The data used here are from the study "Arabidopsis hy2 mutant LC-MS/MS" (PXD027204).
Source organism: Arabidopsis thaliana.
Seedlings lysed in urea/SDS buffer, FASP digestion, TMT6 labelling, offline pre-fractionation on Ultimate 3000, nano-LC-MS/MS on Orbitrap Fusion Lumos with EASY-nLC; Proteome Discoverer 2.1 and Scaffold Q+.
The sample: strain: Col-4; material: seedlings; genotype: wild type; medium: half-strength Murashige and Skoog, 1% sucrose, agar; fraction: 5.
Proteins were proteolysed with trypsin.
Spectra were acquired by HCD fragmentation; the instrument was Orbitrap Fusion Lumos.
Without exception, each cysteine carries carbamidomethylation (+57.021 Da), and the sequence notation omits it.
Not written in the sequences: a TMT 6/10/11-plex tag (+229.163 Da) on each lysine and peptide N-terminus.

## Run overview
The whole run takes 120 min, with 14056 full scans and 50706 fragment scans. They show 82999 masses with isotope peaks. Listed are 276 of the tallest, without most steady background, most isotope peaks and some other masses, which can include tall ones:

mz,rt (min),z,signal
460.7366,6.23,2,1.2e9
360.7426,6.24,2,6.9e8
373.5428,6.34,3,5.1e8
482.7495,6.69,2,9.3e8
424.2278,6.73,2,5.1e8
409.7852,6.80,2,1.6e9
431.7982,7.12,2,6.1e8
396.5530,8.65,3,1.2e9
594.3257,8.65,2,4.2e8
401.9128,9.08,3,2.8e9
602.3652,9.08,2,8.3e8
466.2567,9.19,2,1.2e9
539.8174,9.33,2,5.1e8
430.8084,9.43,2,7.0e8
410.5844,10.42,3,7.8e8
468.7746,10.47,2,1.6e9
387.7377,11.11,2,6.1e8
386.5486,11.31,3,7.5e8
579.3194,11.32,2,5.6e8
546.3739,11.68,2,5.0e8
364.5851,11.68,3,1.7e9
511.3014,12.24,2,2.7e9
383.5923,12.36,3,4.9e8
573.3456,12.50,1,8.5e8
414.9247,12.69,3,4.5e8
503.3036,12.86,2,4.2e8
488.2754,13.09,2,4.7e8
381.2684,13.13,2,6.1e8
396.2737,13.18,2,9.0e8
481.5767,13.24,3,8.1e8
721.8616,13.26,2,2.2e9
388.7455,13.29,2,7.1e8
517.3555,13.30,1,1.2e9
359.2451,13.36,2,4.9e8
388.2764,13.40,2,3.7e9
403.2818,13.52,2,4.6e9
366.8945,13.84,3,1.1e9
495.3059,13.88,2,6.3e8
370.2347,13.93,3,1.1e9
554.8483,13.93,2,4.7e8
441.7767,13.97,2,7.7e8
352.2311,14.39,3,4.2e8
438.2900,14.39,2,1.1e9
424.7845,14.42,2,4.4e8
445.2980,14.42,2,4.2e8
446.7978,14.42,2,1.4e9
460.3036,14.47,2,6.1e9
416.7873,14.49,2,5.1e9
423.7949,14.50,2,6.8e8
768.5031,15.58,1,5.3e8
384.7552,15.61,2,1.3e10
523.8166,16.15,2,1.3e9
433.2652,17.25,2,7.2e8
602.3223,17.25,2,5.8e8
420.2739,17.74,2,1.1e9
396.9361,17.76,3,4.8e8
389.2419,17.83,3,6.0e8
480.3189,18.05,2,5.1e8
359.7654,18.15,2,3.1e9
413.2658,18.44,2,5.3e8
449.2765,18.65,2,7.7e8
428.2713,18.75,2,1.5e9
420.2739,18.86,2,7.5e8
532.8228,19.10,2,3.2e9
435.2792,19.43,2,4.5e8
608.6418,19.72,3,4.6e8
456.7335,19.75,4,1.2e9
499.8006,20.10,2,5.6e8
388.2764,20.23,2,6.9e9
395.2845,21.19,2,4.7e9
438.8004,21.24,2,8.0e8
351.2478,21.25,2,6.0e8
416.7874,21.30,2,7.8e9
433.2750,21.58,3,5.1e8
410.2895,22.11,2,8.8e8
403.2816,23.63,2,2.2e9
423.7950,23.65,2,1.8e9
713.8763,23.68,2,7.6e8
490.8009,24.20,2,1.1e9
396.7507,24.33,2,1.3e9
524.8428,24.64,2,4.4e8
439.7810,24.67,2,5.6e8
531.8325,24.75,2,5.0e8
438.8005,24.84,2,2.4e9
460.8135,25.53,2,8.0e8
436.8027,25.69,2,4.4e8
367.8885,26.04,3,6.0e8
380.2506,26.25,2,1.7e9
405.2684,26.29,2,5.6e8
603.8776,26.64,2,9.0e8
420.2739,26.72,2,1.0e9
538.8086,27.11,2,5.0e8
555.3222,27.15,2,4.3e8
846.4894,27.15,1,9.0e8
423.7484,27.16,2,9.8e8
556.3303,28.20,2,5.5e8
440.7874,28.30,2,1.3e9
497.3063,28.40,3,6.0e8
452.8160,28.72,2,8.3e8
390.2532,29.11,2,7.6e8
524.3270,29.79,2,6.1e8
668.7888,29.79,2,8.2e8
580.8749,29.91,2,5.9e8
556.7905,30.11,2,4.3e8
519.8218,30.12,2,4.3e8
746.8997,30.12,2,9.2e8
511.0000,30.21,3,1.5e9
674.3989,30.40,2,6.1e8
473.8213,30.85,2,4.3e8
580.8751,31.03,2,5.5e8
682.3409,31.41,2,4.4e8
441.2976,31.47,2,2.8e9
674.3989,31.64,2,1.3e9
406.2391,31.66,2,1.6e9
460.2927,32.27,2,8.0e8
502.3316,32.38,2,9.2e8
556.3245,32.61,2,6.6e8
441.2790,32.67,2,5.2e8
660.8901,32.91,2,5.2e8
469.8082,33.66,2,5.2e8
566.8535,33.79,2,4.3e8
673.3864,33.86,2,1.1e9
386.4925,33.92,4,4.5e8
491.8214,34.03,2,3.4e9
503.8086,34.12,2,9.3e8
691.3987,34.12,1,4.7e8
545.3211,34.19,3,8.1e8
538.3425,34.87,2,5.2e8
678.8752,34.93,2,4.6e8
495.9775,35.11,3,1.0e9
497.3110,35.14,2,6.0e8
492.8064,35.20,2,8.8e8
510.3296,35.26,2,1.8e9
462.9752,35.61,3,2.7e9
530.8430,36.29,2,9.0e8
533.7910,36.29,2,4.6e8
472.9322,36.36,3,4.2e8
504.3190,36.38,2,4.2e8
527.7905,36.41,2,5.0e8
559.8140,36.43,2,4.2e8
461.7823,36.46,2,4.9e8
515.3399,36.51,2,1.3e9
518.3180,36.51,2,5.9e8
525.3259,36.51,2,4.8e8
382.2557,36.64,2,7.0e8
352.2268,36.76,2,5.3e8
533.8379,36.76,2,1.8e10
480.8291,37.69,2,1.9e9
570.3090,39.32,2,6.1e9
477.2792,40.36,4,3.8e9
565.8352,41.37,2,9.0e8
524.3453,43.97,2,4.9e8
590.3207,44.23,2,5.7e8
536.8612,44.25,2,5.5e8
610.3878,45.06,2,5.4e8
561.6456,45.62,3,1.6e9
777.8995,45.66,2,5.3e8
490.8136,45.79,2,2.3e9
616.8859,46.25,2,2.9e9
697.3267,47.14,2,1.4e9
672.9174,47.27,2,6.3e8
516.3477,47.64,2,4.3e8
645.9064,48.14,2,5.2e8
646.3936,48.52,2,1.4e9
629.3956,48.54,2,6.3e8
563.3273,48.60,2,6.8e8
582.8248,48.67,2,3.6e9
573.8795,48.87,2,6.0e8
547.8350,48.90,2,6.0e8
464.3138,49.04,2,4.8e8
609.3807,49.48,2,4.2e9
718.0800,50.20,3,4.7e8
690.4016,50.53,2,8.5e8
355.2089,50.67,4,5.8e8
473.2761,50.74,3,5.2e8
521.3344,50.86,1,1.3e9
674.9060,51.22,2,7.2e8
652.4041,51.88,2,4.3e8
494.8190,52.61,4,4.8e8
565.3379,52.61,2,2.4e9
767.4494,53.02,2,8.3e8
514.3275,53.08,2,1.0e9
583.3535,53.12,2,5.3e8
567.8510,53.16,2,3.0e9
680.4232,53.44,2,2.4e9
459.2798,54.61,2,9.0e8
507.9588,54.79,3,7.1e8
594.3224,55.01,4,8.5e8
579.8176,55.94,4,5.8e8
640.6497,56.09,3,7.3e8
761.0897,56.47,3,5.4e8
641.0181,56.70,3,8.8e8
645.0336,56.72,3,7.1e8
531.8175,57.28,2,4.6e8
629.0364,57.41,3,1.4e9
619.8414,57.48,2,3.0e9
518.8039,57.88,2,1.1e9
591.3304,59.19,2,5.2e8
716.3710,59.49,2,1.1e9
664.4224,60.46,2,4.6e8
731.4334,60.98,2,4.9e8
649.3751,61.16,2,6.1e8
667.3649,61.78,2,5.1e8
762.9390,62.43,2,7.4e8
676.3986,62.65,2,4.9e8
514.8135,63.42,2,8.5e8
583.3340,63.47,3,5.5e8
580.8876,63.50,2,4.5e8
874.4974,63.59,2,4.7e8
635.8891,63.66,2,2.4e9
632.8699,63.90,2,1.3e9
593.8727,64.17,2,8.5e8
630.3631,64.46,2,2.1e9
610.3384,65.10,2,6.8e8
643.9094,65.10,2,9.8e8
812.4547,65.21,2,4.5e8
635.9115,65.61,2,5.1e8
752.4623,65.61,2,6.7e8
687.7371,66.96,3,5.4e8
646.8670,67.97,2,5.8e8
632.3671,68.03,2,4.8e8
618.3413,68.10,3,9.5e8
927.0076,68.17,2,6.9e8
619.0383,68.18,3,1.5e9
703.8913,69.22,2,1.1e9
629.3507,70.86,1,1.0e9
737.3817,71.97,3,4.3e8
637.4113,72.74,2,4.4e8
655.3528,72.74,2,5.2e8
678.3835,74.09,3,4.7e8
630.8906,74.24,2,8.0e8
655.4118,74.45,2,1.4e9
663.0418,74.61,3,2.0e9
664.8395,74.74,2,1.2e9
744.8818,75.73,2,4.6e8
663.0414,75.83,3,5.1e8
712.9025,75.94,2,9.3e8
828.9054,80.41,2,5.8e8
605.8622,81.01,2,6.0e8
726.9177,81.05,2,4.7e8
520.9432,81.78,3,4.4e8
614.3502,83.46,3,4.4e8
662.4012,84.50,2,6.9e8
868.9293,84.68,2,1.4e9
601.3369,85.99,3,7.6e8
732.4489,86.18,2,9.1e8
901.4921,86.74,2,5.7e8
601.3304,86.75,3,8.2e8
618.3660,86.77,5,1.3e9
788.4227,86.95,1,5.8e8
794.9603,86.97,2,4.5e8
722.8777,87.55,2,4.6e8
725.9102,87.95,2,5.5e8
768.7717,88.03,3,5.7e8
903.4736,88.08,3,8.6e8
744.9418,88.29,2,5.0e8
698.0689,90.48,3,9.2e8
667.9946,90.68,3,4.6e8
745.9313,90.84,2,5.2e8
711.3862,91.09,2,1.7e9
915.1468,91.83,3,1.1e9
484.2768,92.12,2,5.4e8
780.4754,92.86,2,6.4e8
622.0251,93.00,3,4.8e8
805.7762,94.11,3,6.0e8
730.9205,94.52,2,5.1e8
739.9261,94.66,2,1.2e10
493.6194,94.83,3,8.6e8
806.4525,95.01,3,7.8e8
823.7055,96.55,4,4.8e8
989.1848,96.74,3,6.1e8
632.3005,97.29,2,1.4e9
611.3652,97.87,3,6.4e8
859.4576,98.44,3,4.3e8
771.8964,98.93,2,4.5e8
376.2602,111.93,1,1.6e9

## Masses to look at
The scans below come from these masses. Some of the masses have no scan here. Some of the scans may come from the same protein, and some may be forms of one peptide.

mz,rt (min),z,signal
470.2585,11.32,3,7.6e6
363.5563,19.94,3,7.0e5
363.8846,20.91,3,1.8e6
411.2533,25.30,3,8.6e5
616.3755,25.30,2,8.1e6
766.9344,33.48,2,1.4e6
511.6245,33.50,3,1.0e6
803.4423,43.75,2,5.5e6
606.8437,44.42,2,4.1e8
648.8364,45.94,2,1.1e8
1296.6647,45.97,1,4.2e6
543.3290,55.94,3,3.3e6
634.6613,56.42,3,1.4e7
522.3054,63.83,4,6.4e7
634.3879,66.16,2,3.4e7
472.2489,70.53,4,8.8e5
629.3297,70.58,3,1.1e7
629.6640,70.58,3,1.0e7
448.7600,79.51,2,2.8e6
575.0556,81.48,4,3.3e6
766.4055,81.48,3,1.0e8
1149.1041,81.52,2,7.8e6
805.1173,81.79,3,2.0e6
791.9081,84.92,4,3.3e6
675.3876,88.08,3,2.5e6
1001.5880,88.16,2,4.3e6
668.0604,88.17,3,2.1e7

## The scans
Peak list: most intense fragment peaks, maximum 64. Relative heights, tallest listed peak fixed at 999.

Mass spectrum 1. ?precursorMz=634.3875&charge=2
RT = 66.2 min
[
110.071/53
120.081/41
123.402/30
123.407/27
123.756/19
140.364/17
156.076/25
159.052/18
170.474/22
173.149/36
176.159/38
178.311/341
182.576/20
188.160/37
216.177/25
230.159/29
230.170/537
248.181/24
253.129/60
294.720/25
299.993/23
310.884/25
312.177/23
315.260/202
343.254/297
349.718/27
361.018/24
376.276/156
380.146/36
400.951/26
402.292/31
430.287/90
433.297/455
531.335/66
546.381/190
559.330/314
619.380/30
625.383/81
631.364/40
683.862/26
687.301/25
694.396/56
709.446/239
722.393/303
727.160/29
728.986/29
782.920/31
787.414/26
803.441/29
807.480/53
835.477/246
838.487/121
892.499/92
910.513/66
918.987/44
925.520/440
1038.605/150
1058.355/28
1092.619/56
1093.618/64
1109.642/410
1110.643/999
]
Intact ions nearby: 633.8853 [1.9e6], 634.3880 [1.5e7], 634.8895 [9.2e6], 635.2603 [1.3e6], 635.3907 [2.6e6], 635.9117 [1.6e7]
Marked peaks:
| m/z | ion |
|---|---|
| 376.276 | y1 |
| 433.297 | y2 |
| 546.381 | y3 |
| 709.446 | y4 |
| 838.487 | y5 |
| 925.520 | y6 |
| 343.254 | b1 |
| 430.287 | b2 |
| 559.330 | b3 |
| 722.393 | b4 |
| 835.477 | b5 |
| 892.499 | b6 |
| 315.260 | a1 |
| 402.292 | a2 |
| 531.335 | a3 |
| 694.396 | a4 |
| 807.480 | a5 |
| 625.383 | precursor-H2O++ |
| 380.146 | internal SEY |
| 230.170 | cleaved tag |
Possible sequences:
- LSEYIGK	0.90
- LSEYLGK	0.05
The sequence fits with Ile and with Leu.

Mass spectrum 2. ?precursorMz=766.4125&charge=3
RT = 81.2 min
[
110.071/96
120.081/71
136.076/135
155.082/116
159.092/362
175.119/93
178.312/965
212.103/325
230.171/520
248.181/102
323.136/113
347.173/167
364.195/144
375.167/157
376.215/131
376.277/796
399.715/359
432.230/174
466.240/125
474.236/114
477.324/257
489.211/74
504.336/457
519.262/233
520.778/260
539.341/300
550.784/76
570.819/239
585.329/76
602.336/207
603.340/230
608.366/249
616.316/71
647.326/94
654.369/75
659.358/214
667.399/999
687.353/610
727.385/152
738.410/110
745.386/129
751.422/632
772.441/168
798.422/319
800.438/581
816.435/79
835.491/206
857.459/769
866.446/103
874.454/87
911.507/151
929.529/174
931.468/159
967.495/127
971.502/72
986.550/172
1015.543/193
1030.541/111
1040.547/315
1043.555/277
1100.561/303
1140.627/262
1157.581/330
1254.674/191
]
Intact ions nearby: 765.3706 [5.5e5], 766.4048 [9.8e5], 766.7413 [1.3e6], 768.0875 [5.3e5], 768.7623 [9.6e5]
Marked peaks:
| m/z | ion |
|---|---|
| 376.277 | y1 |
| 504.336 | y2 |
| 667.399 | y3 |
| 929.529 | y5 |
| 986.550 | y6 |
| 1140.627 | y8 |
| 570.819 | y8++ |
| 1254.674 | y10 |
| 432.230 | b2 |
| 519.262 | b3 |
| 616.316 | b4 |
| 687.353 | b5 |
| 800.438 | b6 |
| 857.459 | b7 |
| 1100.561 | b9 |
| 1157.581 | b10 |
| 659.358 | a5 |
| 772.441 | a6 |
| 155.082 | internal GP |
| 212.103 | internal GGP |
| 375.167 | internal PGGY |
| 474.236 | internal PGGYV |
| 136.076 | Y immonium |
| 159.092 | W immonium |
| 230.171 | cleaved tag |
Possible sequences:
- SDSPAIGWGGPGGYVYQK	0.90

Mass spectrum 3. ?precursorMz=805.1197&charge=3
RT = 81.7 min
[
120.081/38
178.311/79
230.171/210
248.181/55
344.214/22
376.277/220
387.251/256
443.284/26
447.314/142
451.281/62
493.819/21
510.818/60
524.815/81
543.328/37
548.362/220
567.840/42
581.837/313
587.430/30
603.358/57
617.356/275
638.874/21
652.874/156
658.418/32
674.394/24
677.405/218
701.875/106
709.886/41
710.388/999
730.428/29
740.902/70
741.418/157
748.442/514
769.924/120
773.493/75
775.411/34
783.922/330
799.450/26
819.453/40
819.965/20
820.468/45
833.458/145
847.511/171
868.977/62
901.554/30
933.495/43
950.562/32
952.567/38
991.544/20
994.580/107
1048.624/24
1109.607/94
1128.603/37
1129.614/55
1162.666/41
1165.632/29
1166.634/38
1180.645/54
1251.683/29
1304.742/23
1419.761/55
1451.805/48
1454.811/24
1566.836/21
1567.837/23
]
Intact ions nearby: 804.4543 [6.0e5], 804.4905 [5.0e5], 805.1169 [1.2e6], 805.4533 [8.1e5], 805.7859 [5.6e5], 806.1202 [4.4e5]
Marked peaks:
| m/z | ion |
|---|---|
| 376.277 | y1 |
| 447.314 | y2 |
| 548.362 | y3 |
| 677.405 | y4 |
| 748.442 | y5 |
| 847.511 | y6 |
| 994.580 | y7 |
| 1109.607 | y8 |
| 1180.645 | y9 |
| 1251.683 | y10 |
| 587.430 | b1 |
| 773.493 | b3 |
| 387.251 | b3++ |
| 901.554 | b4 |
| 451.281 | b4++ |
| 1048.624 | b5 |
| 524.815 | b5++ |
| 1162.666 | b6 |
| 581.837 | b6++ |
| 617.356 | b7++ |
| 1304.742 | b8 |
| 652.874 | b8++ |
| 1419.761 | b9 |
| 710.388 | b9++ |
| 1566.836 | b10 |
| 783.922 | b10++ |
| 833.458 | b11++ |
| 868.977 | b12++ |
| 933.495 | b13++ |
| 730.428 | y5-H2O |
| 701.875 | b9-NH3++ |
| 775.411 | b10-NH3++ |
| 799.450 | precursor-NH3+++ |
| 120.081 | F immonium |
| 230.171 | cleaved tag |
| 1567.837 | b10 isotope |
Possible sequences:
- KADQFNAADFVAETAK	0.99

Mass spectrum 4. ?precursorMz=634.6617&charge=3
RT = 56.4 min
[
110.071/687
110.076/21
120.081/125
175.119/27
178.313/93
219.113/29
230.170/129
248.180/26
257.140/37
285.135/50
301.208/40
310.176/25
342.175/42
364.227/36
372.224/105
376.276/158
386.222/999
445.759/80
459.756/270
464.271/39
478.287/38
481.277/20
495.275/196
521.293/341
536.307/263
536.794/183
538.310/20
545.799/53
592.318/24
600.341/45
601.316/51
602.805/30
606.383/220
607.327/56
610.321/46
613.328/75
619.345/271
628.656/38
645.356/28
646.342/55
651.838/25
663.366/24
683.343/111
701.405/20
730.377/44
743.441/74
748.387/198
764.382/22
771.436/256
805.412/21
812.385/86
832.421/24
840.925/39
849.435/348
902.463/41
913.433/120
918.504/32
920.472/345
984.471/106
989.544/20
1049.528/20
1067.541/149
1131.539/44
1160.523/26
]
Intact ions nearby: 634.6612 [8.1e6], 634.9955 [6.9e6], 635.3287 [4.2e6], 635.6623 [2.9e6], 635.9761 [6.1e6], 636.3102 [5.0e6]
Marked peaks:
| m/z | ion |
|---|---|
| 376.276 | y1 |
| 536.307 | y2 |
| 683.343 | y3 |
| 342.175 | y3++ |
| 812.385 | y4 |
| 913.433 | y5 |
| 984.471 | y6 |
| 1131.539 | y7 |
| 301.208 | b1 |
| 464.271 | b2 |
| 521.293 | b3 |
| 771.436 | b5 |
| 386.222 | b5++ |
| 918.504 | b6 |
| 459.756 | b6++ |
| 989.544 | b7 |
| 495.275 | b7++ |
| 545.799 | b8++ |
| 610.321 | b9++ |
| 619.345 | y3-CH4SO |
| 310.176 | y3-CH4SO++ |
| 748.387 | y4-CH4SO |
| 849.435 | y5-CH4SO |
| 920.472 | y6-CH4SO |
| 1067.541 | y7-CH4SO |
| 536.794 | b8-H2O++ |
| 601.316 | b9-H2O++ |
| 743.441 | a5 |
| 613.328 | precursor-CH4SO+++ |
| 628.656 | precursor-H2O+++ |
| 219.113 | internal FA |
| 257.140 | internal HF-CO |
| 285.135 | internal HF |
| 110.071 | H immonium |
| 120.081 | F immonium |
| 230.170 | cleaved tag |
Possible sequences:
- AYGIHFATEM[Oxidation]CK	0.99

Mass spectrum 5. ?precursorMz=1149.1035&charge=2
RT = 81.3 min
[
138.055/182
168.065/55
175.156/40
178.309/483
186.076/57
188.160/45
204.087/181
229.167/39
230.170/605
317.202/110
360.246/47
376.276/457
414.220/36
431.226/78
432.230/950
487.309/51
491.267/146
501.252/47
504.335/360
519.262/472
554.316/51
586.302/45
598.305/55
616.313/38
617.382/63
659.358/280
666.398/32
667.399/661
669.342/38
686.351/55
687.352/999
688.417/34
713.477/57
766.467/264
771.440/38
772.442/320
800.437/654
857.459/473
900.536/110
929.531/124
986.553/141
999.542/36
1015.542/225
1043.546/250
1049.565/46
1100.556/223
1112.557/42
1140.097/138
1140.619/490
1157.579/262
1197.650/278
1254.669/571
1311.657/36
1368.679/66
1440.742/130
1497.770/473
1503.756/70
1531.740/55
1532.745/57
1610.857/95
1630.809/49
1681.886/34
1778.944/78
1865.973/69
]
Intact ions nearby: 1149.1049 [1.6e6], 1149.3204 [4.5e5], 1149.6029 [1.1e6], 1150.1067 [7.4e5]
Same neutral mass as scan 2, in a different charge state and at about the same time. Shared peaks include scan 2's b10, y1, y2, y3, y5, y6, y8 and y10.
Marked peaks:
| m/z | ion |
|---|---|
| 376.276 | y1 |
| 504.335 | y2 |
| 667.399 | y3 |
| 766.467 | y4 |
| 929.531 | y5 |
| 986.553 | y6 |
| 1140.619 | y8 |
| 1197.650 | y9 |
| 1254.669 | y10 |
| 1440.742 | y11 |
| 1497.770 | y12 |
| 1610.857 | y13 |
| 1681.886 | y14 |
| 1778.944 | y15 |
| 1865.973 | y16 |
| 317.202 | b1 |
| 432.230 | b2 |
| 519.262 | b3 |
| 616.313 | b4 |
| 687.352 | b5 |
| 800.437 | b6 |
| 857.459 | b7 |
| 1043.546 | b8 |
| 1100.556 | b9 |
| 1157.579 | b10 |
| 1311.657 | b12 |
| 1368.679 | b13 |
| 1531.740 | b14 |
| 1630.809 | b15 |
| 487.309 | y2-NH3 |
| 414.220 | b2-H2O |
| 501.252 | b3-H2O |
| 598.305 | b4-H2O |
| 669.342 | b5-H2O |
| 491.267 | a3 |
| 659.358 | a5 |
| 772.442 | a6 |
| 1015.542 | a8 |
| 1140.097 | precursor-H2O++ |
| 230.170 | cleaved tag |
| 1532.745 | b14 isotope |
Possible sequences:
- SDSPAIGWGGPGGYVYQK	0.99

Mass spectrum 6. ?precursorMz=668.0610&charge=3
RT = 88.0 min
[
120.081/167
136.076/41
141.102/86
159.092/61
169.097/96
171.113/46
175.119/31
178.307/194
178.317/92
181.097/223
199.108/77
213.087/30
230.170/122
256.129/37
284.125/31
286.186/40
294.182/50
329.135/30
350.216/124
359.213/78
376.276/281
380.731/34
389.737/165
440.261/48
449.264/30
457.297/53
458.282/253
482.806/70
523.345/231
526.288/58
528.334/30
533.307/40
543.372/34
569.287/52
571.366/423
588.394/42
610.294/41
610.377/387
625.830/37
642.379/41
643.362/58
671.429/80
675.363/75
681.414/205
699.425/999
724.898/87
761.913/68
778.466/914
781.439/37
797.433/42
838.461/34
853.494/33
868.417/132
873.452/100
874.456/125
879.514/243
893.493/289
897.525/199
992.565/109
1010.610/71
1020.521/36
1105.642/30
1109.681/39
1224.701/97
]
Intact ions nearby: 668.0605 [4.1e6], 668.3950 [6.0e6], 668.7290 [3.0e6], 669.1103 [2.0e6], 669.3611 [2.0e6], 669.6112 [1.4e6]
Marked peaks:
| m/z | ion |
|---|---|
| 376.276 | y1 |
| 523.345 | y2 |
| 610.377 | y3 |
| 681.414 | y4 |
| 778.466 | y5 |
| 389.737 | y5++ |
| 893.493 | y6 |
| 992.565 | y7 |
| 1105.642 | y8 |
| 359.213 | b1 |
| 458.282 | b2 |
| 571.366 | b3 |
| 699.425 | b4 |
| 897.525 | b6 |
| 1010.610 | b7 |
| 1109.681 | b8 |
| 1224.701 | b9 |
| 380.731 | y5-H2O++ |
| 879.514 | b6-H2O |
| 543.372 | a3 |
| 671.429 | a4 |
| 141.102 | internal PA-CO |
| 169.097 | internal PA |
| 171.113 | internal PT-CO |
| 181.097 | internal PT-H2O |
| 199.108 | internal PT |
| 213.087 | internal DP |
| 256.129 | internal PAS |
| 284.125 | internal DPA |
| 526.288 | internal PTIVD |
| 120.081 | F immonium |
| 230.170 | cleaved tag |
Possible sequences:
- EVIQPTIVDPASFK	0.99
Further peaks fit a co-eluting peptide: NIADTEFLGYDSLSAR, 3+, precursor 667.68. Ions: y1 175.119, b2 457.297, b3 528.334, y5 533.307, b4 643.362, y8 868.417, b6 873.452, b7 1020.521

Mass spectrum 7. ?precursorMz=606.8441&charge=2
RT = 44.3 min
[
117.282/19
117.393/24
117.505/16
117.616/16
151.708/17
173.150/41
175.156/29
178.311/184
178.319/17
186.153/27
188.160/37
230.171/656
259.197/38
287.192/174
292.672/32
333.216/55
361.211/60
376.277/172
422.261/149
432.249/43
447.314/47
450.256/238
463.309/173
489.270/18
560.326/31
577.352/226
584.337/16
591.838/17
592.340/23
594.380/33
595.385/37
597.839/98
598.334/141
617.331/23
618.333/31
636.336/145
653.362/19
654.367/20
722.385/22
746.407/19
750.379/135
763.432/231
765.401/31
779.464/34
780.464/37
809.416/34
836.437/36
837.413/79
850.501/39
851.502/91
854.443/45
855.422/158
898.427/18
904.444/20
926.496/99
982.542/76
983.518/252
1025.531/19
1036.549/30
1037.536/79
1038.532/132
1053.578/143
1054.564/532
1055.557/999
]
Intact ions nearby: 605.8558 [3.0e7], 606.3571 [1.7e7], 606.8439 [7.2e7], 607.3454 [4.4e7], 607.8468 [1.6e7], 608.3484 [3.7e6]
Marked peaks:
| m/z | ion |
|---|---|
| 376.277 | y1 |
| 447.314 | y2 |
| 594.380 | y3 |
| 779.464 | y5 |
| 926.496 | y6 |
| 287.192 | b1 |
| 837.413 | b6 |
| 577.352 | y3-NH3 |
| 259.197 | a1 |
| 809.416 | a6 |
| 597.839 | precursor-H2O++ |
| 598.334 | precursor-NH3++ |
| 230.171 | cleaved tag |
Possible sequences:
- GM[Oxidation]ANFAK	0.70

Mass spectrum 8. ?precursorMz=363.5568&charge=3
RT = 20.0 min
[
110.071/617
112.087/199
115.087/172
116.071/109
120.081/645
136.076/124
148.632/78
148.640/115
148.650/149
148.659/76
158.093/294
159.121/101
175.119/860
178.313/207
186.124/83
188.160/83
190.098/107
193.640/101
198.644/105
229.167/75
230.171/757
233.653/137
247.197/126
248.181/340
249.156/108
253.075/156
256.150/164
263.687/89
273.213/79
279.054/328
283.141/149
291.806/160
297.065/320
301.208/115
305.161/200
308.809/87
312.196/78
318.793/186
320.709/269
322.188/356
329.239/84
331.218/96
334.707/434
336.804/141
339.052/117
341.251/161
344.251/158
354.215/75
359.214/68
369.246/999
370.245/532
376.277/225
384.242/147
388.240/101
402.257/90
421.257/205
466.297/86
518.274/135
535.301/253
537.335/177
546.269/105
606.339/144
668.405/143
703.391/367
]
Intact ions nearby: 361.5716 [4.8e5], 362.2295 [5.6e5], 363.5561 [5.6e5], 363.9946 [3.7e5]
Marked peaks:
| m/z | ion |
|---|---|
| 175.119 | y1 |
| 322.188 | y2 |
| 421.257 | y3 |
| 535.301 | y4 |
| 606.339 | y5 |
| 703.391 | y6 |
| 193.640 | b1++ |
| 668.405 | b4 |
| 334.707 | b4++ |
| 384.242 | b5++ |
| 158.093 | y1-NH3 |
| 305.161 | y2-NH3 |
| 518.274 | y4-NH3 |
| 466.297 | b2-NH3 |
| 233.653 | b2-NH3++ |
| 537.335 | b3-NH3 |
| 283.141 | internal PAN |
| 112.087 | R-NH3 immonium |
| 120.081 | F immonium |
| 230.171 | cleaved tag |
Possible sequences:
- RPANVFR	0.99

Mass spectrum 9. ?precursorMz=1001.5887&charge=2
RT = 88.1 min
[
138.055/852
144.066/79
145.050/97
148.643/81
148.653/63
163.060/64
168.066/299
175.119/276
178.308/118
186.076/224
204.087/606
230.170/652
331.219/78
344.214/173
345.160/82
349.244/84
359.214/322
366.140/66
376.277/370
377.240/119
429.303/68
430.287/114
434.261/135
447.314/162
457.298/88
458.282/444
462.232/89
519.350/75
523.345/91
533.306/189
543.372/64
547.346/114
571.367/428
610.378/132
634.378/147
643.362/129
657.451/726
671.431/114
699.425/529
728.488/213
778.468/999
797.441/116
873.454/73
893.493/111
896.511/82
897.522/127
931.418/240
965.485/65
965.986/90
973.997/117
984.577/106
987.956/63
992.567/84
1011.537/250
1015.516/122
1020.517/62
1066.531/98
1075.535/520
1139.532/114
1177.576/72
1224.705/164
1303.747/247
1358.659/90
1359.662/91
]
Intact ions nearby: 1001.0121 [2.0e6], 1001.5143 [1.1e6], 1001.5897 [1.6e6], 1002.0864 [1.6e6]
The same neutral mass as scan 6, at another charge and at about the same time. Recurring here: scan 6's b6, b9, y1, y2, y3, y5, y6 and y7.
Marked peaks:
| m/z | ion |
|---|---|
| 376.277 | y1 |
| 523.345 | y2 |
| 610.378 | y3 |
| 778.468 | y5 |
| 893.493 | y6 |
| 992.567 | y7 |
| 1303.747 | y10 |
| 359.214 | b1 |
| 458.282 | b2 |
| 571.367 | b3 |
| 699.425 | b4 |
| 897.522 | b6 |
| 1224.705 | b9 |
| 331.219 | a1 |
| 430.287 | a2 |
| 543.372 | a3 |
| 671.431 | a4 |
| 230.170 | cleaved tag |
Possible sequences:
- EVIQPTIVDPASFK	0.99
Further peaks fit a co-eluting peptide: NIADTEFLGYDSLSAR, 2+, precursor 1001.01. Ions: y1 175.119, b2 457.298, y5 533.306, b4 643.362, b6 873.454, b7 1020.517, y12 1358.659

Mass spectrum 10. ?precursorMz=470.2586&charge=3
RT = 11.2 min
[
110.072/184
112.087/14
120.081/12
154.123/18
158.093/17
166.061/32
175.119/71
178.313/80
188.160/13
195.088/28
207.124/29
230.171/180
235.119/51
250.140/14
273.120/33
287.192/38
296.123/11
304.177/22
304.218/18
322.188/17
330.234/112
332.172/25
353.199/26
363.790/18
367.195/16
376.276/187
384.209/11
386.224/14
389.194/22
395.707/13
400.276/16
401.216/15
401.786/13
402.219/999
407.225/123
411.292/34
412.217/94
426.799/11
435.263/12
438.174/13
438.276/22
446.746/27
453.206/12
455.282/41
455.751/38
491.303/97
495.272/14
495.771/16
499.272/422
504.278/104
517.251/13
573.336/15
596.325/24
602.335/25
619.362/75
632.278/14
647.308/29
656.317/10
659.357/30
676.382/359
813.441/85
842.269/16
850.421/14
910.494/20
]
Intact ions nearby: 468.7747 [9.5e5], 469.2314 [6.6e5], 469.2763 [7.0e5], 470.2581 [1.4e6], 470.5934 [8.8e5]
Marked peaks:
| m/z | ion |
|---|---|
| 376.276 | y1 |
| 491.303 | y2 |
| 619.362 | y3 |
| 676.382 | y4 |
| 813.441 | y5 |
| 407.225 | y5++ |
| 910.494 | y6 |
| 455.751 | y6++ |
| 504.278 | y7++ |
| 287.192 | b1 |
| 402.219 | b2 |
| 499.272 | b3 |
| 596.325 | b4 |
| 367.195 | b5++ |
| 395.707 | b6++ |
| 517.251 | b8++ |
| 602.335 | y3-NH3 |
| 659.357 | y4-NH3 |
| 446.746 | y6-H2O++ |
| 495.272 | y7-H2O++ |
| 384.209 | b2-H2O |
| 195.088 | internal HG |
| 207.124 | internal PH-CO |
| 235.119 | internal PH |
| 332.172 | internal PPH |
| 389.194 | internal PPHG |
| 438.174 | internal HGQD |
| 632.278 | internal PPHGQD |
| 110.072 | H immonium |
| 230.171 | cleaved tag |
| 495.771 | y7-H2O++ isotope |
Possible sequences:
- GDPPHGQDK	0.99

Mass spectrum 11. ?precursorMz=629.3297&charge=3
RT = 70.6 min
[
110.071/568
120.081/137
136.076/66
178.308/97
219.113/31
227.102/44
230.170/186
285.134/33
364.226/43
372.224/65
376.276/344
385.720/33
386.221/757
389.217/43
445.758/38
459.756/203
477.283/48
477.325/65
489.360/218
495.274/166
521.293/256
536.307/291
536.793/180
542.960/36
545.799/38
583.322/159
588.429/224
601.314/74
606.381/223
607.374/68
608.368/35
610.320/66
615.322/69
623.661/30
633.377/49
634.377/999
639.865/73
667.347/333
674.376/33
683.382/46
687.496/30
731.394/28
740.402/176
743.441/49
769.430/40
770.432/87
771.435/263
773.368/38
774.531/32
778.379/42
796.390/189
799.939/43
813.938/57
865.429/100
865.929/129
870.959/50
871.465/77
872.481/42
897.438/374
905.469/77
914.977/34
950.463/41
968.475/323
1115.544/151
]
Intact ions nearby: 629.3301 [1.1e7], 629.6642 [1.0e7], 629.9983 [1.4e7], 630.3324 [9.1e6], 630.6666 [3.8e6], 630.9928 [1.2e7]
Against scan 4, this peptide measures about 16.00 Da lighter. Shared peaks include that scan's b5, b5++, b6++, b7++, b8++, b9++, y1 and y2. Shifted by that mass: that scan's y3 to 667.347, y4 to 796.390, y5 to 897.438, y6 to 968.475, y7 to 1115.544.
Marked peaks:
| m/z | ion |
|---|---|
| 376.276 | y1 |
| 536.307 | y2 |
| 667.347 | y3 |
| 796.390 | y4 |
| 897.438 | y5 |
| 968.475 | y6 |
| 1115.544 | y7 |
| 521.293 | b3 |
| 634.377 | b4 |
| 771.435 | b5 |
| 386.221 | b5++ |
| 459.756 | b6++ |
| 495.274 | b7++ |
| 545.799 | b8++ |
| 610.320 | b9++ |
| 778.379 | y4-H2O |
| 950.463 | y6-H2O |
| 536.793 | b8-H2O++ |
| 601.314 | b9-H2O++ |
| 606.381 | a4 |
| 743.441 | a5 |
| 219.113 | internal FA |
| 285.134 | internal HF |
| 110.071 | H immonium |
| 120.081 | F immonium |
| 136.076 | Y immonium |
| 230.170 | cleaved tag |
Possible sequences:
- AYGIHFATEMCK	0.99

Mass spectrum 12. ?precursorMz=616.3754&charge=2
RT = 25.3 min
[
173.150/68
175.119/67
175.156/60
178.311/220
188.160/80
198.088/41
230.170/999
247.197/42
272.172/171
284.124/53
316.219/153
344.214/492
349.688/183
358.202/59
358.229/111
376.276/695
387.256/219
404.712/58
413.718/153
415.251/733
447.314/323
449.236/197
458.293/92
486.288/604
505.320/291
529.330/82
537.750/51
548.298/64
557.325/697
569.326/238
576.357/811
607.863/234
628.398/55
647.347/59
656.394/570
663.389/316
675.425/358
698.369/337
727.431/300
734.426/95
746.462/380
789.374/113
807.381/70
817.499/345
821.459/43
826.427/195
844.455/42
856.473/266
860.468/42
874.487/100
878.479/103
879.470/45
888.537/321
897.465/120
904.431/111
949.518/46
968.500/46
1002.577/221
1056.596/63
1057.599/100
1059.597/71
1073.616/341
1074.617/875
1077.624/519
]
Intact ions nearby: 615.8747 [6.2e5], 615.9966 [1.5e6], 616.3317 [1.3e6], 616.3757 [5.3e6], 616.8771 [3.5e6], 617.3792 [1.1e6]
Marked peaks:
| m/z | ion |
|---|---|
| 376.276 | y1 |
| 505.320 | y2 |
| 576.357 | y3 |
| 675.425 | y4 |
| 746.462 | y5 |
| 817.499 | y6 |
| 888.537 | y7 |
| 344.214 | b1 |
| 415.251 | b2 |
| 486.288 | b3 |
| 557.325 | b4 |
| 656.394 | b5 |
| 727.431 | b6 |
| 856.473 | b7 |
| 316.219 | a1 |
| 387.256 | a2 |
| 458.293 | a3 |
| 529.330 | a4 |
| 628.398 | a5 |
| 607.863 | precursor-NH3++ |
| 230.170 | cleaved tag |
Possible sequences:
- NAAAVAEK	0.99
Further peaks fit a co-eluting peptide: QGPGEQAAGSASEAK, 3+, precursor 616.00. Ions: y2 447.314, b4 569.326, y4 663.389, b5 698.369, y5 734.426, y6 821.459, b6 826.427, y7 878.479, b7 897.465, y8 949.518, b8 968.500

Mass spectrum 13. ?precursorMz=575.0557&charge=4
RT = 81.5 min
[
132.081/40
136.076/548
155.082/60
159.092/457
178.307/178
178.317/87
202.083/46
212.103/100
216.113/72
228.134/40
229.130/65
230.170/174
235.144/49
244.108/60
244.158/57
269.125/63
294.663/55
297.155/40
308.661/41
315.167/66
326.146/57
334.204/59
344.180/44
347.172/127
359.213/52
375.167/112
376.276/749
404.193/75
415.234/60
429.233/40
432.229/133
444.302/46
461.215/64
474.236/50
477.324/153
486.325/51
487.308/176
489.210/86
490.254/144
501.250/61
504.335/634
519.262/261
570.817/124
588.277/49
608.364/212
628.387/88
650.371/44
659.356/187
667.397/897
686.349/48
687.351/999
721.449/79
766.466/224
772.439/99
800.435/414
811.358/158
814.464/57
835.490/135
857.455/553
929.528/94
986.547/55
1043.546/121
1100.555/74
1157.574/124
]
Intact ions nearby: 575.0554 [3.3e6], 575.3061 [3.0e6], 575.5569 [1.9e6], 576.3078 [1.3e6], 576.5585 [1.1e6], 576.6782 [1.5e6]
Same neutral mass as scan 5, in a different charge state and at about the same time. Shared peaks include that scan's b9, b10, y1, y2, y3, y4, y5 and y6.
Marked peaks:
| m/z | ion |
|---|---|
| 376.276 | y1 |
| 504.335 | y2 |
| 667.397 | y3 |
| 334.204 | y3++ |
| 766.466 | y4 |
| 929.528 | y5 |
| 986.547 | y6 |
| 570.817 | y8++ |
| 432.229 | b2 |
| 519.262 | b3 |
| 687.351 | b5 |
| 800.435 | b6 |
| 857.455 | b7 |
| 1100.555 | b9 |
| 1157.574 | b10 |
| 486.325 | y2-H2O |
| 487.308 | y2-NH3 |
| 244.158 | y2-NH3++ |
| 650.371 | y3-NH3 |
| 501.250 | b3-H2O |
| 659.356 | a5 |
| 772.439 | a6 |
| 155.082 | internal GP |
| 212.103 | internal GGP |
| 216.113 | internal GW-CO |
| 244.108 | internal GW |
| 269.125 | internal GGPG |
| 375.167 | internal PGGY |
| 474.236 | internal PGGYV |
| 136.076 | Y immonium |
| 159.092 | W immonium |
| 230.170 | cleaved tag |
Possible sequences:
- SDSPAIGWGGPGGYVYQK	0.99

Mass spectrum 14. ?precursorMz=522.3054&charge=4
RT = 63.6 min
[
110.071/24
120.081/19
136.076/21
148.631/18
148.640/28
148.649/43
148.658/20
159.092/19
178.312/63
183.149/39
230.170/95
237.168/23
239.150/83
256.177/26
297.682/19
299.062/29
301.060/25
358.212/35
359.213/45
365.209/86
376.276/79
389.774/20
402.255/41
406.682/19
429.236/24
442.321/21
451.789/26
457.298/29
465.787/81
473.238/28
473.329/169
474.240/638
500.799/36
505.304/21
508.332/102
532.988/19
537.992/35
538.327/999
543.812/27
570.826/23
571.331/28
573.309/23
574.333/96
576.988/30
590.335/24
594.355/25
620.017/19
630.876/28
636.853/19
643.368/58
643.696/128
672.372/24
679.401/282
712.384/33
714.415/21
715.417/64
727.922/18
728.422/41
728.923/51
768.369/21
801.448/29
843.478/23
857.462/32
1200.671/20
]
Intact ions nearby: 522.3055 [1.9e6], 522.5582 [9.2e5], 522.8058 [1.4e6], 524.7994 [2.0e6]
Marked peaks:
| m/z | ion |
|---|---|
| 376.276 | y1 |
| 473.329 | y2 |
| 237.168 | y2++ |
| 500.799 | y6++ |
| 574.333 | y7++ |
| 630.876 | y8++ |
| 679.401 | y9++ |
| 505.304 | y10+++ |
| 538.327 | y11+++ |
| 359.213 | b1 |
| 474.240 | b2 |
| 573.309 | b3 |
| 365.209 | b4++ |
| 543.812 | b7++ |
| 636.853 | b8++ |
| 672.372 | b9++ |
| 712.384 | b4-NH3 |
| 256.177 | internal VR |
| 358.212 | internal PIF |
| 120.081 | F immonium |
| 159.092 | W immonium |
| 230.170 | cleaved tag |
Possible sequences:
- EDVRPIFWANRPK	0.99

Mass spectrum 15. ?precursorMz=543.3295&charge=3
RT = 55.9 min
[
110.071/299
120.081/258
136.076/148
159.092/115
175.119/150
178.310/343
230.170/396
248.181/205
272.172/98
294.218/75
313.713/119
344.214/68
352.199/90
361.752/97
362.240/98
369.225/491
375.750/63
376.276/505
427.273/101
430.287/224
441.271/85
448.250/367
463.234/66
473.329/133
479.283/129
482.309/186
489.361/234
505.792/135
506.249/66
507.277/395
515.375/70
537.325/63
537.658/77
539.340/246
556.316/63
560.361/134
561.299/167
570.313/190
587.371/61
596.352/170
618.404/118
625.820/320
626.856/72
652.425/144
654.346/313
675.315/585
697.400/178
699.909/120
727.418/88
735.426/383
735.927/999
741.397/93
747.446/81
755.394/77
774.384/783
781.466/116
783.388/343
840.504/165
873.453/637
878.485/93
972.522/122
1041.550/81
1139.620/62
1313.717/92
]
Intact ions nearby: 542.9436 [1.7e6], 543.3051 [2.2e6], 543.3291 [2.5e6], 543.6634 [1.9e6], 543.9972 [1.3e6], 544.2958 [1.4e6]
Marked peaks:
| m/z | ion |
|---|---|
| 376.276 | y1 |
| 489.361 | y2 |
| 618.404 | y3 |
| 747.446 | y4 |
| 878.485 | y5 |
| 1041.550 | y6 |
| 294.218 | b1++ |
| 375.750 | b2++ |
| 441.271 | b3++ |
| 505.792 | b4++ |
| 1139.620 | b5 |
| 570.313 | b5++ |
| 626.856 | b6++ |
| 537.325 | precursor-H2O+++ |
| 537.658 | precursor-NH3+++ |
| 136.076 | Y immonium |
| 230.170 | cleaved tag |
Possible sequences:
- KYMEELK	0.99
Further peaks fit a co-eluting peptide: GGYFEM[Oxidation]TNLPPR, 3+, precursor 542.94. Ions: y1 175.119, y2 272.172, b2 344.214, y3 369.225, y4 482.309, b3 507.277, y5 596.352, b4 654.346, y6 697.400, b5 783.388

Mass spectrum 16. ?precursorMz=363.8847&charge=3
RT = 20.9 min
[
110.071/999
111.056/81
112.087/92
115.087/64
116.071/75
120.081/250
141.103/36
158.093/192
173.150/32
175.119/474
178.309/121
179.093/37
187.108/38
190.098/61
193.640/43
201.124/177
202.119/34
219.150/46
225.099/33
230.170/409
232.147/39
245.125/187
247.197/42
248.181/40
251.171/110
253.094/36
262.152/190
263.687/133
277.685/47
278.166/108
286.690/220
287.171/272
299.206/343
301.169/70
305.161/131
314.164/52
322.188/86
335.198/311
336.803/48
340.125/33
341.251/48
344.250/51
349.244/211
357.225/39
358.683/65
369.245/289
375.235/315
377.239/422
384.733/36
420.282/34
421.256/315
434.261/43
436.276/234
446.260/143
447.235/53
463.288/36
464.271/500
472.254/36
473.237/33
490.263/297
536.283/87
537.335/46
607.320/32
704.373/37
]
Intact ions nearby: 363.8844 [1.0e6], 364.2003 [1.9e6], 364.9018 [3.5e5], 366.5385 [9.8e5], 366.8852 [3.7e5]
Relative to scan 8, this peptide measures about 0.98 Da heavier. Recurring here: that scan's b1++, y1, y2 and y3. Shifted by that mass, divided by the ion's charge: scan 8's b4++ to 335.198, b5++ to 384.733, y4 to 536.283, y5 to 607.320, y6 to 704.373.
Marked peaks:
| m/z | ion |
|---|---|
| 175.119 | y1 |
| 322.188 | y2 |
| 421.256 | y3 |
| 536.283 | y4 |
| 607.320 | y5 |
| 704.373 | y6 |
| 193.640 | b1++ |
| 277.685 | b3++ |
| 335.198 | b4++ |
| 384.733 | b5++ |
| 158.093 | y1-NH3 |
| 305.161 | y2-NH3 |
| 537.335 | b3-NH3 |
| 112.087 | R-NH3 immonium |
| 120.081 | F immonium |
| 230.170 | cleaved tag |
Possible sequences:
- RPAN[Deamidated]VFR	0.99

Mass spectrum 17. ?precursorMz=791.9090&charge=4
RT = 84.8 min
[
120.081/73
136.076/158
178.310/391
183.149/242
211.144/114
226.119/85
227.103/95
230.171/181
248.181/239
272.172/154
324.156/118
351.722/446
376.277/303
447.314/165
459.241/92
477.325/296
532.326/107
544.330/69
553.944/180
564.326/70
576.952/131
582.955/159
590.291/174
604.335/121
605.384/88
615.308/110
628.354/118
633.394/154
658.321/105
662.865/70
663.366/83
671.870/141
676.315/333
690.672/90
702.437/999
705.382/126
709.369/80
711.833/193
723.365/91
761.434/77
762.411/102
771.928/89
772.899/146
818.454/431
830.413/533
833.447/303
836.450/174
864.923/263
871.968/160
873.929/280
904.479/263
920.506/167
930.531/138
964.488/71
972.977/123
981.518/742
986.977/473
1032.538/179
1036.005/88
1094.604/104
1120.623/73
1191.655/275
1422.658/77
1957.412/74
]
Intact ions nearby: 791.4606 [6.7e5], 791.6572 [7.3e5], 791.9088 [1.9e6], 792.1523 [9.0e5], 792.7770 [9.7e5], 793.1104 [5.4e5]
Marked peaks: no assignments
Possible sequences: unidentified

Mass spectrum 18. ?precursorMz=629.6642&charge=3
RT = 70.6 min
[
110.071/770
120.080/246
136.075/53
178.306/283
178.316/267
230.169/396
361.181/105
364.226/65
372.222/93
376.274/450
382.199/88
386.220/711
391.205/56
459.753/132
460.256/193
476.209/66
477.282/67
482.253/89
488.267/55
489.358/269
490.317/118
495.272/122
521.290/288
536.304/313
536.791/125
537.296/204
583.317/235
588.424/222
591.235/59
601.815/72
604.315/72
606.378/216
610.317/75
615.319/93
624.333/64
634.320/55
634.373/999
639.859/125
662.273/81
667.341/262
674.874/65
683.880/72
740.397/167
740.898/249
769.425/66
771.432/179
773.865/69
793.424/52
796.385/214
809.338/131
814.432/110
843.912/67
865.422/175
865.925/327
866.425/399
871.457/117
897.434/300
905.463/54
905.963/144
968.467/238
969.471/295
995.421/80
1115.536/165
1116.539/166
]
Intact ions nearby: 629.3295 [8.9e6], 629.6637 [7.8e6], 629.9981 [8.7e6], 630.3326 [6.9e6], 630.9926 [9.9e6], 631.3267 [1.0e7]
Marked peaks:
| m/z | ion |
|---|---|
| 376.274 | y1 |
| 536.304 | y2 |
| 667.341 | y3 |
| 796.385 | y4 |
| 897.434 | y5 |
| 968.467 | y6 |
| 1115.536 | y7 |
| 521.290 | b3 |
| 634.373 | b4 |
| 771.432 | b5 |
| 386.220 | b5++ |
| 459.753 | b6++ |
| 495.272 | b7++ |
| 610.317 | b9++ |
| 536.791 | b8-H2O++ |
| 606.378 | a4 |
| 110.071 | H immonium |
| 120.080 | F immonium |
| 136.075 | Y immonium |
| 230.169 | cleaved tag |
| 460.256 | b6++ isotope |
| 537.296 | b8-H2O++ isotope |
| 969.471 | y6 isotope |
| 1116.539 | y7 isotope |
Possible sequences:
- AYGIHFATEMCK at M+1	0.99

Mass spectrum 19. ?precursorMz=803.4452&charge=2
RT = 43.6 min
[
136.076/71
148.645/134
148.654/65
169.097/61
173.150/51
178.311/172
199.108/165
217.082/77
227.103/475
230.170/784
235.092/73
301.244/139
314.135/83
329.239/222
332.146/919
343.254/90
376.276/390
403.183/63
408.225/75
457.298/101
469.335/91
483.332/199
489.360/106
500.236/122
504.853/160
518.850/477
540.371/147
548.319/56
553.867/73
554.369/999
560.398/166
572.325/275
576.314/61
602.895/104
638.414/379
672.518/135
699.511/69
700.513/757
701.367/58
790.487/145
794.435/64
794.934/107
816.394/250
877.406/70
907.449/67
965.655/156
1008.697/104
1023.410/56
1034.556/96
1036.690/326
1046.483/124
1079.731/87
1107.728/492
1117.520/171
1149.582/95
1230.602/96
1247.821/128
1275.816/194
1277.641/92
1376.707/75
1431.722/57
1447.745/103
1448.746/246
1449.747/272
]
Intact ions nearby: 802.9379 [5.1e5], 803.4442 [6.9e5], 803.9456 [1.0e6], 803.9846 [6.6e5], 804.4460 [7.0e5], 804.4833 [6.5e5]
Marked peaks:
| m/z | ion |
|---|---|
| 376.276 | y1 |
| 489.360 | y2 |
| 560.398 | y3 |
| 790.487 | y5 |
| 1034.556 | y7 |
| 1149.582 | y8 |
| 1277.641 | y9 |
| 329.239 | b1 |
| 457.298 | b2 |
| 572.325 | b3 |
| 701.367 | b4 |
| 816.394 | b5 |
| 1046.483 | b7 |
| 1117.520 | b8 |
| 1230.602 | b9 |
| 301.244 | a1 |
| 794.435 | precursor-H2O++ |
| 794.934 | precursor-NH3++ |
| 230.170 | cleaved tag |
Possible sequences:
- VQDEDTEALK	0.99

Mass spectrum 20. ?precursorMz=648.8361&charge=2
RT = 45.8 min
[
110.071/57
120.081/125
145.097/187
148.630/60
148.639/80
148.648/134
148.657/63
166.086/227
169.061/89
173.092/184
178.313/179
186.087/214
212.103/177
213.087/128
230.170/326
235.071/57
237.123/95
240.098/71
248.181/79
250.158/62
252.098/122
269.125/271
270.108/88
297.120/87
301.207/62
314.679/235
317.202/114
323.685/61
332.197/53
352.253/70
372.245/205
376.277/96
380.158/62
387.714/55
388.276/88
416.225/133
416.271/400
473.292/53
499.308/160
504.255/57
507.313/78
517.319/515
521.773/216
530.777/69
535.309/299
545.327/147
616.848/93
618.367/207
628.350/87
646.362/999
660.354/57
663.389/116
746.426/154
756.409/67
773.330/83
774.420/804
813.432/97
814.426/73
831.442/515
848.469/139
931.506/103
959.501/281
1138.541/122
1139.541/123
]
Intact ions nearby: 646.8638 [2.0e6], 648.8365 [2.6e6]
Marked peaks:
| m/z | ion |
|---|---|
| 166.086 | y1 |
| 237.123 | y2 |
| 317.202 | b1 |
| 416.271 | b2 |
| 517.319 | b3 |
| 646.362 | b4 |
| 774.420 | b5 |
| 831.442 | b6 |
| 959.501 | b7 |
| 499.308 | b3-H2O |
| 628.350 | b4-H2O |
| 756.409 | b5-H2O |
| 813.432 | b6-H2O |
| 388.276 | a2 |
| 618.367 | a4 |
| 746.426 | a5 |
| 931.506 | a7 |
| 145.097 | internal TA-CO |
| 173.092 | internal TA |
| 186.087 | internal QG |
| 120.081 | F immonium |
| 230.170 | cleaved tag |
Possible sequences:
- SVTEQGQTAF	0.99

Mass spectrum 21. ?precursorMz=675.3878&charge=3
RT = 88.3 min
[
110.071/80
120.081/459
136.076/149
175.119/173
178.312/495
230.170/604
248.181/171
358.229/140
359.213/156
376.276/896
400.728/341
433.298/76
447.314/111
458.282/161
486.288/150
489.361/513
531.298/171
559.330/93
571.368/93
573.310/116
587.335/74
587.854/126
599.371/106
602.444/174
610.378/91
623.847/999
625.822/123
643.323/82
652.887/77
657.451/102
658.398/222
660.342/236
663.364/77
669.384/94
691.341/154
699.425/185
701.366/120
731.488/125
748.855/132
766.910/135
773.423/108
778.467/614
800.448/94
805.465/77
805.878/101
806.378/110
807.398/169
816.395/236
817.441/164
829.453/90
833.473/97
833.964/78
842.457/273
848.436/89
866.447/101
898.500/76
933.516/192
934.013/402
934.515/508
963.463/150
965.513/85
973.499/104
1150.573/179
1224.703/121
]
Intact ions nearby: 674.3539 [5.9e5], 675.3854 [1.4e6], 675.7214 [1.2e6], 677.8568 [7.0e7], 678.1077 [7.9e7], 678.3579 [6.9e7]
Marked peaks: no assignments
Possible sequences: no confident match

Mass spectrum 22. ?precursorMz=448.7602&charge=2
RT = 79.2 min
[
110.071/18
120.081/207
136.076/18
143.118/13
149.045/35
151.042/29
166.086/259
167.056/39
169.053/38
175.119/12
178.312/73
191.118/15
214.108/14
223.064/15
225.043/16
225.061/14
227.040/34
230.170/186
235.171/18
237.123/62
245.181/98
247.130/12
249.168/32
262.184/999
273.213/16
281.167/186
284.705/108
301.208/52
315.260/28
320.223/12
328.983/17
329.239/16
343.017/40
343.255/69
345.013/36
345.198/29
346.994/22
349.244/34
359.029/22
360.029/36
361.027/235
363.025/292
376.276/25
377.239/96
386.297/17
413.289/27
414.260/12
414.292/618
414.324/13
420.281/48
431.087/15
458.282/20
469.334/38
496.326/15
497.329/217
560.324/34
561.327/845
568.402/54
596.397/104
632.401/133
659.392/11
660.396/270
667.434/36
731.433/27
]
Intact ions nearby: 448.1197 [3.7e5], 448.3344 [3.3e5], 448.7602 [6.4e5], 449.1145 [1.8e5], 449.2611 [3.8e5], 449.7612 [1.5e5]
Marked peaks: no assignments
Possible sequences: none found

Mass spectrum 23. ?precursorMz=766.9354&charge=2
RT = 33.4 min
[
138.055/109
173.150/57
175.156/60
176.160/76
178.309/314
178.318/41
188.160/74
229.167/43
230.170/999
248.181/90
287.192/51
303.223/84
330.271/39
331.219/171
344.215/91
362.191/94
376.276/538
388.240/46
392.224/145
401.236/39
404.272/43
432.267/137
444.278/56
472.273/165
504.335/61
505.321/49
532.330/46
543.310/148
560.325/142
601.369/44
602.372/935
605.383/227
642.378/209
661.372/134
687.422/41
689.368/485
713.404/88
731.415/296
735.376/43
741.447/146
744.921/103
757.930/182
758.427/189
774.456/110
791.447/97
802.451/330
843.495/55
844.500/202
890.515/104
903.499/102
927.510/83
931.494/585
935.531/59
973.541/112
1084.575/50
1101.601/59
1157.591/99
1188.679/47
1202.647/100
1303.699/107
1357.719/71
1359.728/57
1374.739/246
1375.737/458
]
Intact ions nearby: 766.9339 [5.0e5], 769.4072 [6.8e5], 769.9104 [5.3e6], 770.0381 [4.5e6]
Marked peaks:
| m/z | ion |
|---|---|
| 376.276 | y1 |
| 505.321 | y2 |
| 602.372 | y3 |
| 731.415 | y4 |
| 844.500 | y5 |
| 973.541 | y6 |
| 1101.601 | y7 |
| 1202.647 | y8 |
| 331.219 | b1 |
| 432.267 | b2 |
| 560.325 | b3 |
| 689.368 | b4 |
| 802.451 | b5 |
| 931.494 | b6 |
| 1157.591 | b8 |
| 713.404 | y4-H2O |
| 1084.575 | y7-NH3 |
| 303.223 | a1 |
| 404.272 | a2 |
| 532.330 | a3 |
| 661.372 | a4 |
| 774.456 | a5 |
| 903.499 | a6 |
| 757.930 | precursor-H2O++ |
| 758.427 | precursor-NH3++ |
| 230.170 | cleaved tag |
Possible sequences:
- TTQEIEPEK	0.99

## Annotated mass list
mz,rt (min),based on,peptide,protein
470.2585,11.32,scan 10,GDPPHGQDK,MTHFR1 (or a close relative)
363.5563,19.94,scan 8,RPANVFR,MTHFR1 (or a close relative)
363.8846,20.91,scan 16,RPAN[Deamidated]VFR,MTHFR1 (or a close relative)
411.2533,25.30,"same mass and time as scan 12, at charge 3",NAAAVAEK,DUF7798 domain-containing protein (A0A654EUH7)
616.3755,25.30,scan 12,NAAAVAEK,DUF7798 domain-containing protein (A0A654EUH7)
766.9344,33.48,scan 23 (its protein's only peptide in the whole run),TTQEIEPEK,PERK15 (rests on one peptide)
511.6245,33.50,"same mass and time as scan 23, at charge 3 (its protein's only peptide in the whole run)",TTQEIEPEK,PERK15 (rests on one peptide)
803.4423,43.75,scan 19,VQDEDTEALK,DUF7798 domain-containing protein (A0A654EUH7)
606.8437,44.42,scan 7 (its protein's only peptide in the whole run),GM[Oxidation]ANFAK (uncertain),"KINUC, if the peptide is right (rests on one peptide)"
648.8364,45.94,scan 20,SVTEQGQTAF,MTHFR1
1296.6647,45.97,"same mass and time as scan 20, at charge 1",SVTEQGQTAF,MTHFR1
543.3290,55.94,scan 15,KYMEELK,BSD domain-containing protein (A0A5S9W0M2)
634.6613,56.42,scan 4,AYGIHFATEM[Oxidation]CK,MTHFR1
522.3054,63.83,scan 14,EDVRPIFWANRPK,MTHFR1 (or a close relative)
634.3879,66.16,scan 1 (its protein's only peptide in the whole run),LSEYIGK,At5g06290 (or a close relative) (rests on one peptide)
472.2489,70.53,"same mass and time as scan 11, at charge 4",AYGIHFATEMCK,MTHFR1
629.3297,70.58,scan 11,AYGIHFATEMCK,MTHFR1
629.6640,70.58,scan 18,AYGIHFATEMCK at M+1,MTHFR1
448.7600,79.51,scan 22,unlabelled,-
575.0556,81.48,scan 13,SDSPAIGWGGPGGYVYQK,MTHFR1
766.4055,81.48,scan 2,SDSPAIGWGGPGGYVYQK,MTHFR1
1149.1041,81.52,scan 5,SDSPAIGWGGPGGYVYQK,MTHFR1
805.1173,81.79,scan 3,KADQFNAADFVAETAK,BSD domain-containing protein (A0A5S9W0M2)
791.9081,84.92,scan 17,unlabelled,-
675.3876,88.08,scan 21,unlabelled,-
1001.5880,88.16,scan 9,EVIQPTIVDPASFK,MTHFR1
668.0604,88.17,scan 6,EVIQPTIVDPASFK,MTHFR1

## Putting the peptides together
- Scans 2, 4, 5, 6, 8, 9, 10, 11, 13, 14, 16, 18 and 20: 7 peptides of Methylenetetrahydrofolate reductase (NADH) 1 (MTHFR1, Q9SE60). These scans cover residues 9-18, 112-120, 261-272, 316-322, 325-337, 450-467 and 524-537 of its 592 residues. 3 of the peptides could also come from a close relative.
- Scans 3 and 15: 2 peptides of BSD domain-containing protein (At1g26300, A0A5S9W0M2). These scans cover residues 51-66 and 217-223 of its 316 residues.
- Scans 12 and 19: 2 peptides of DUF7798 domain-containing protein (At2g15860, A0A654EUH7). These scans cover residues 68-75 and 409-418 of its 524 residues.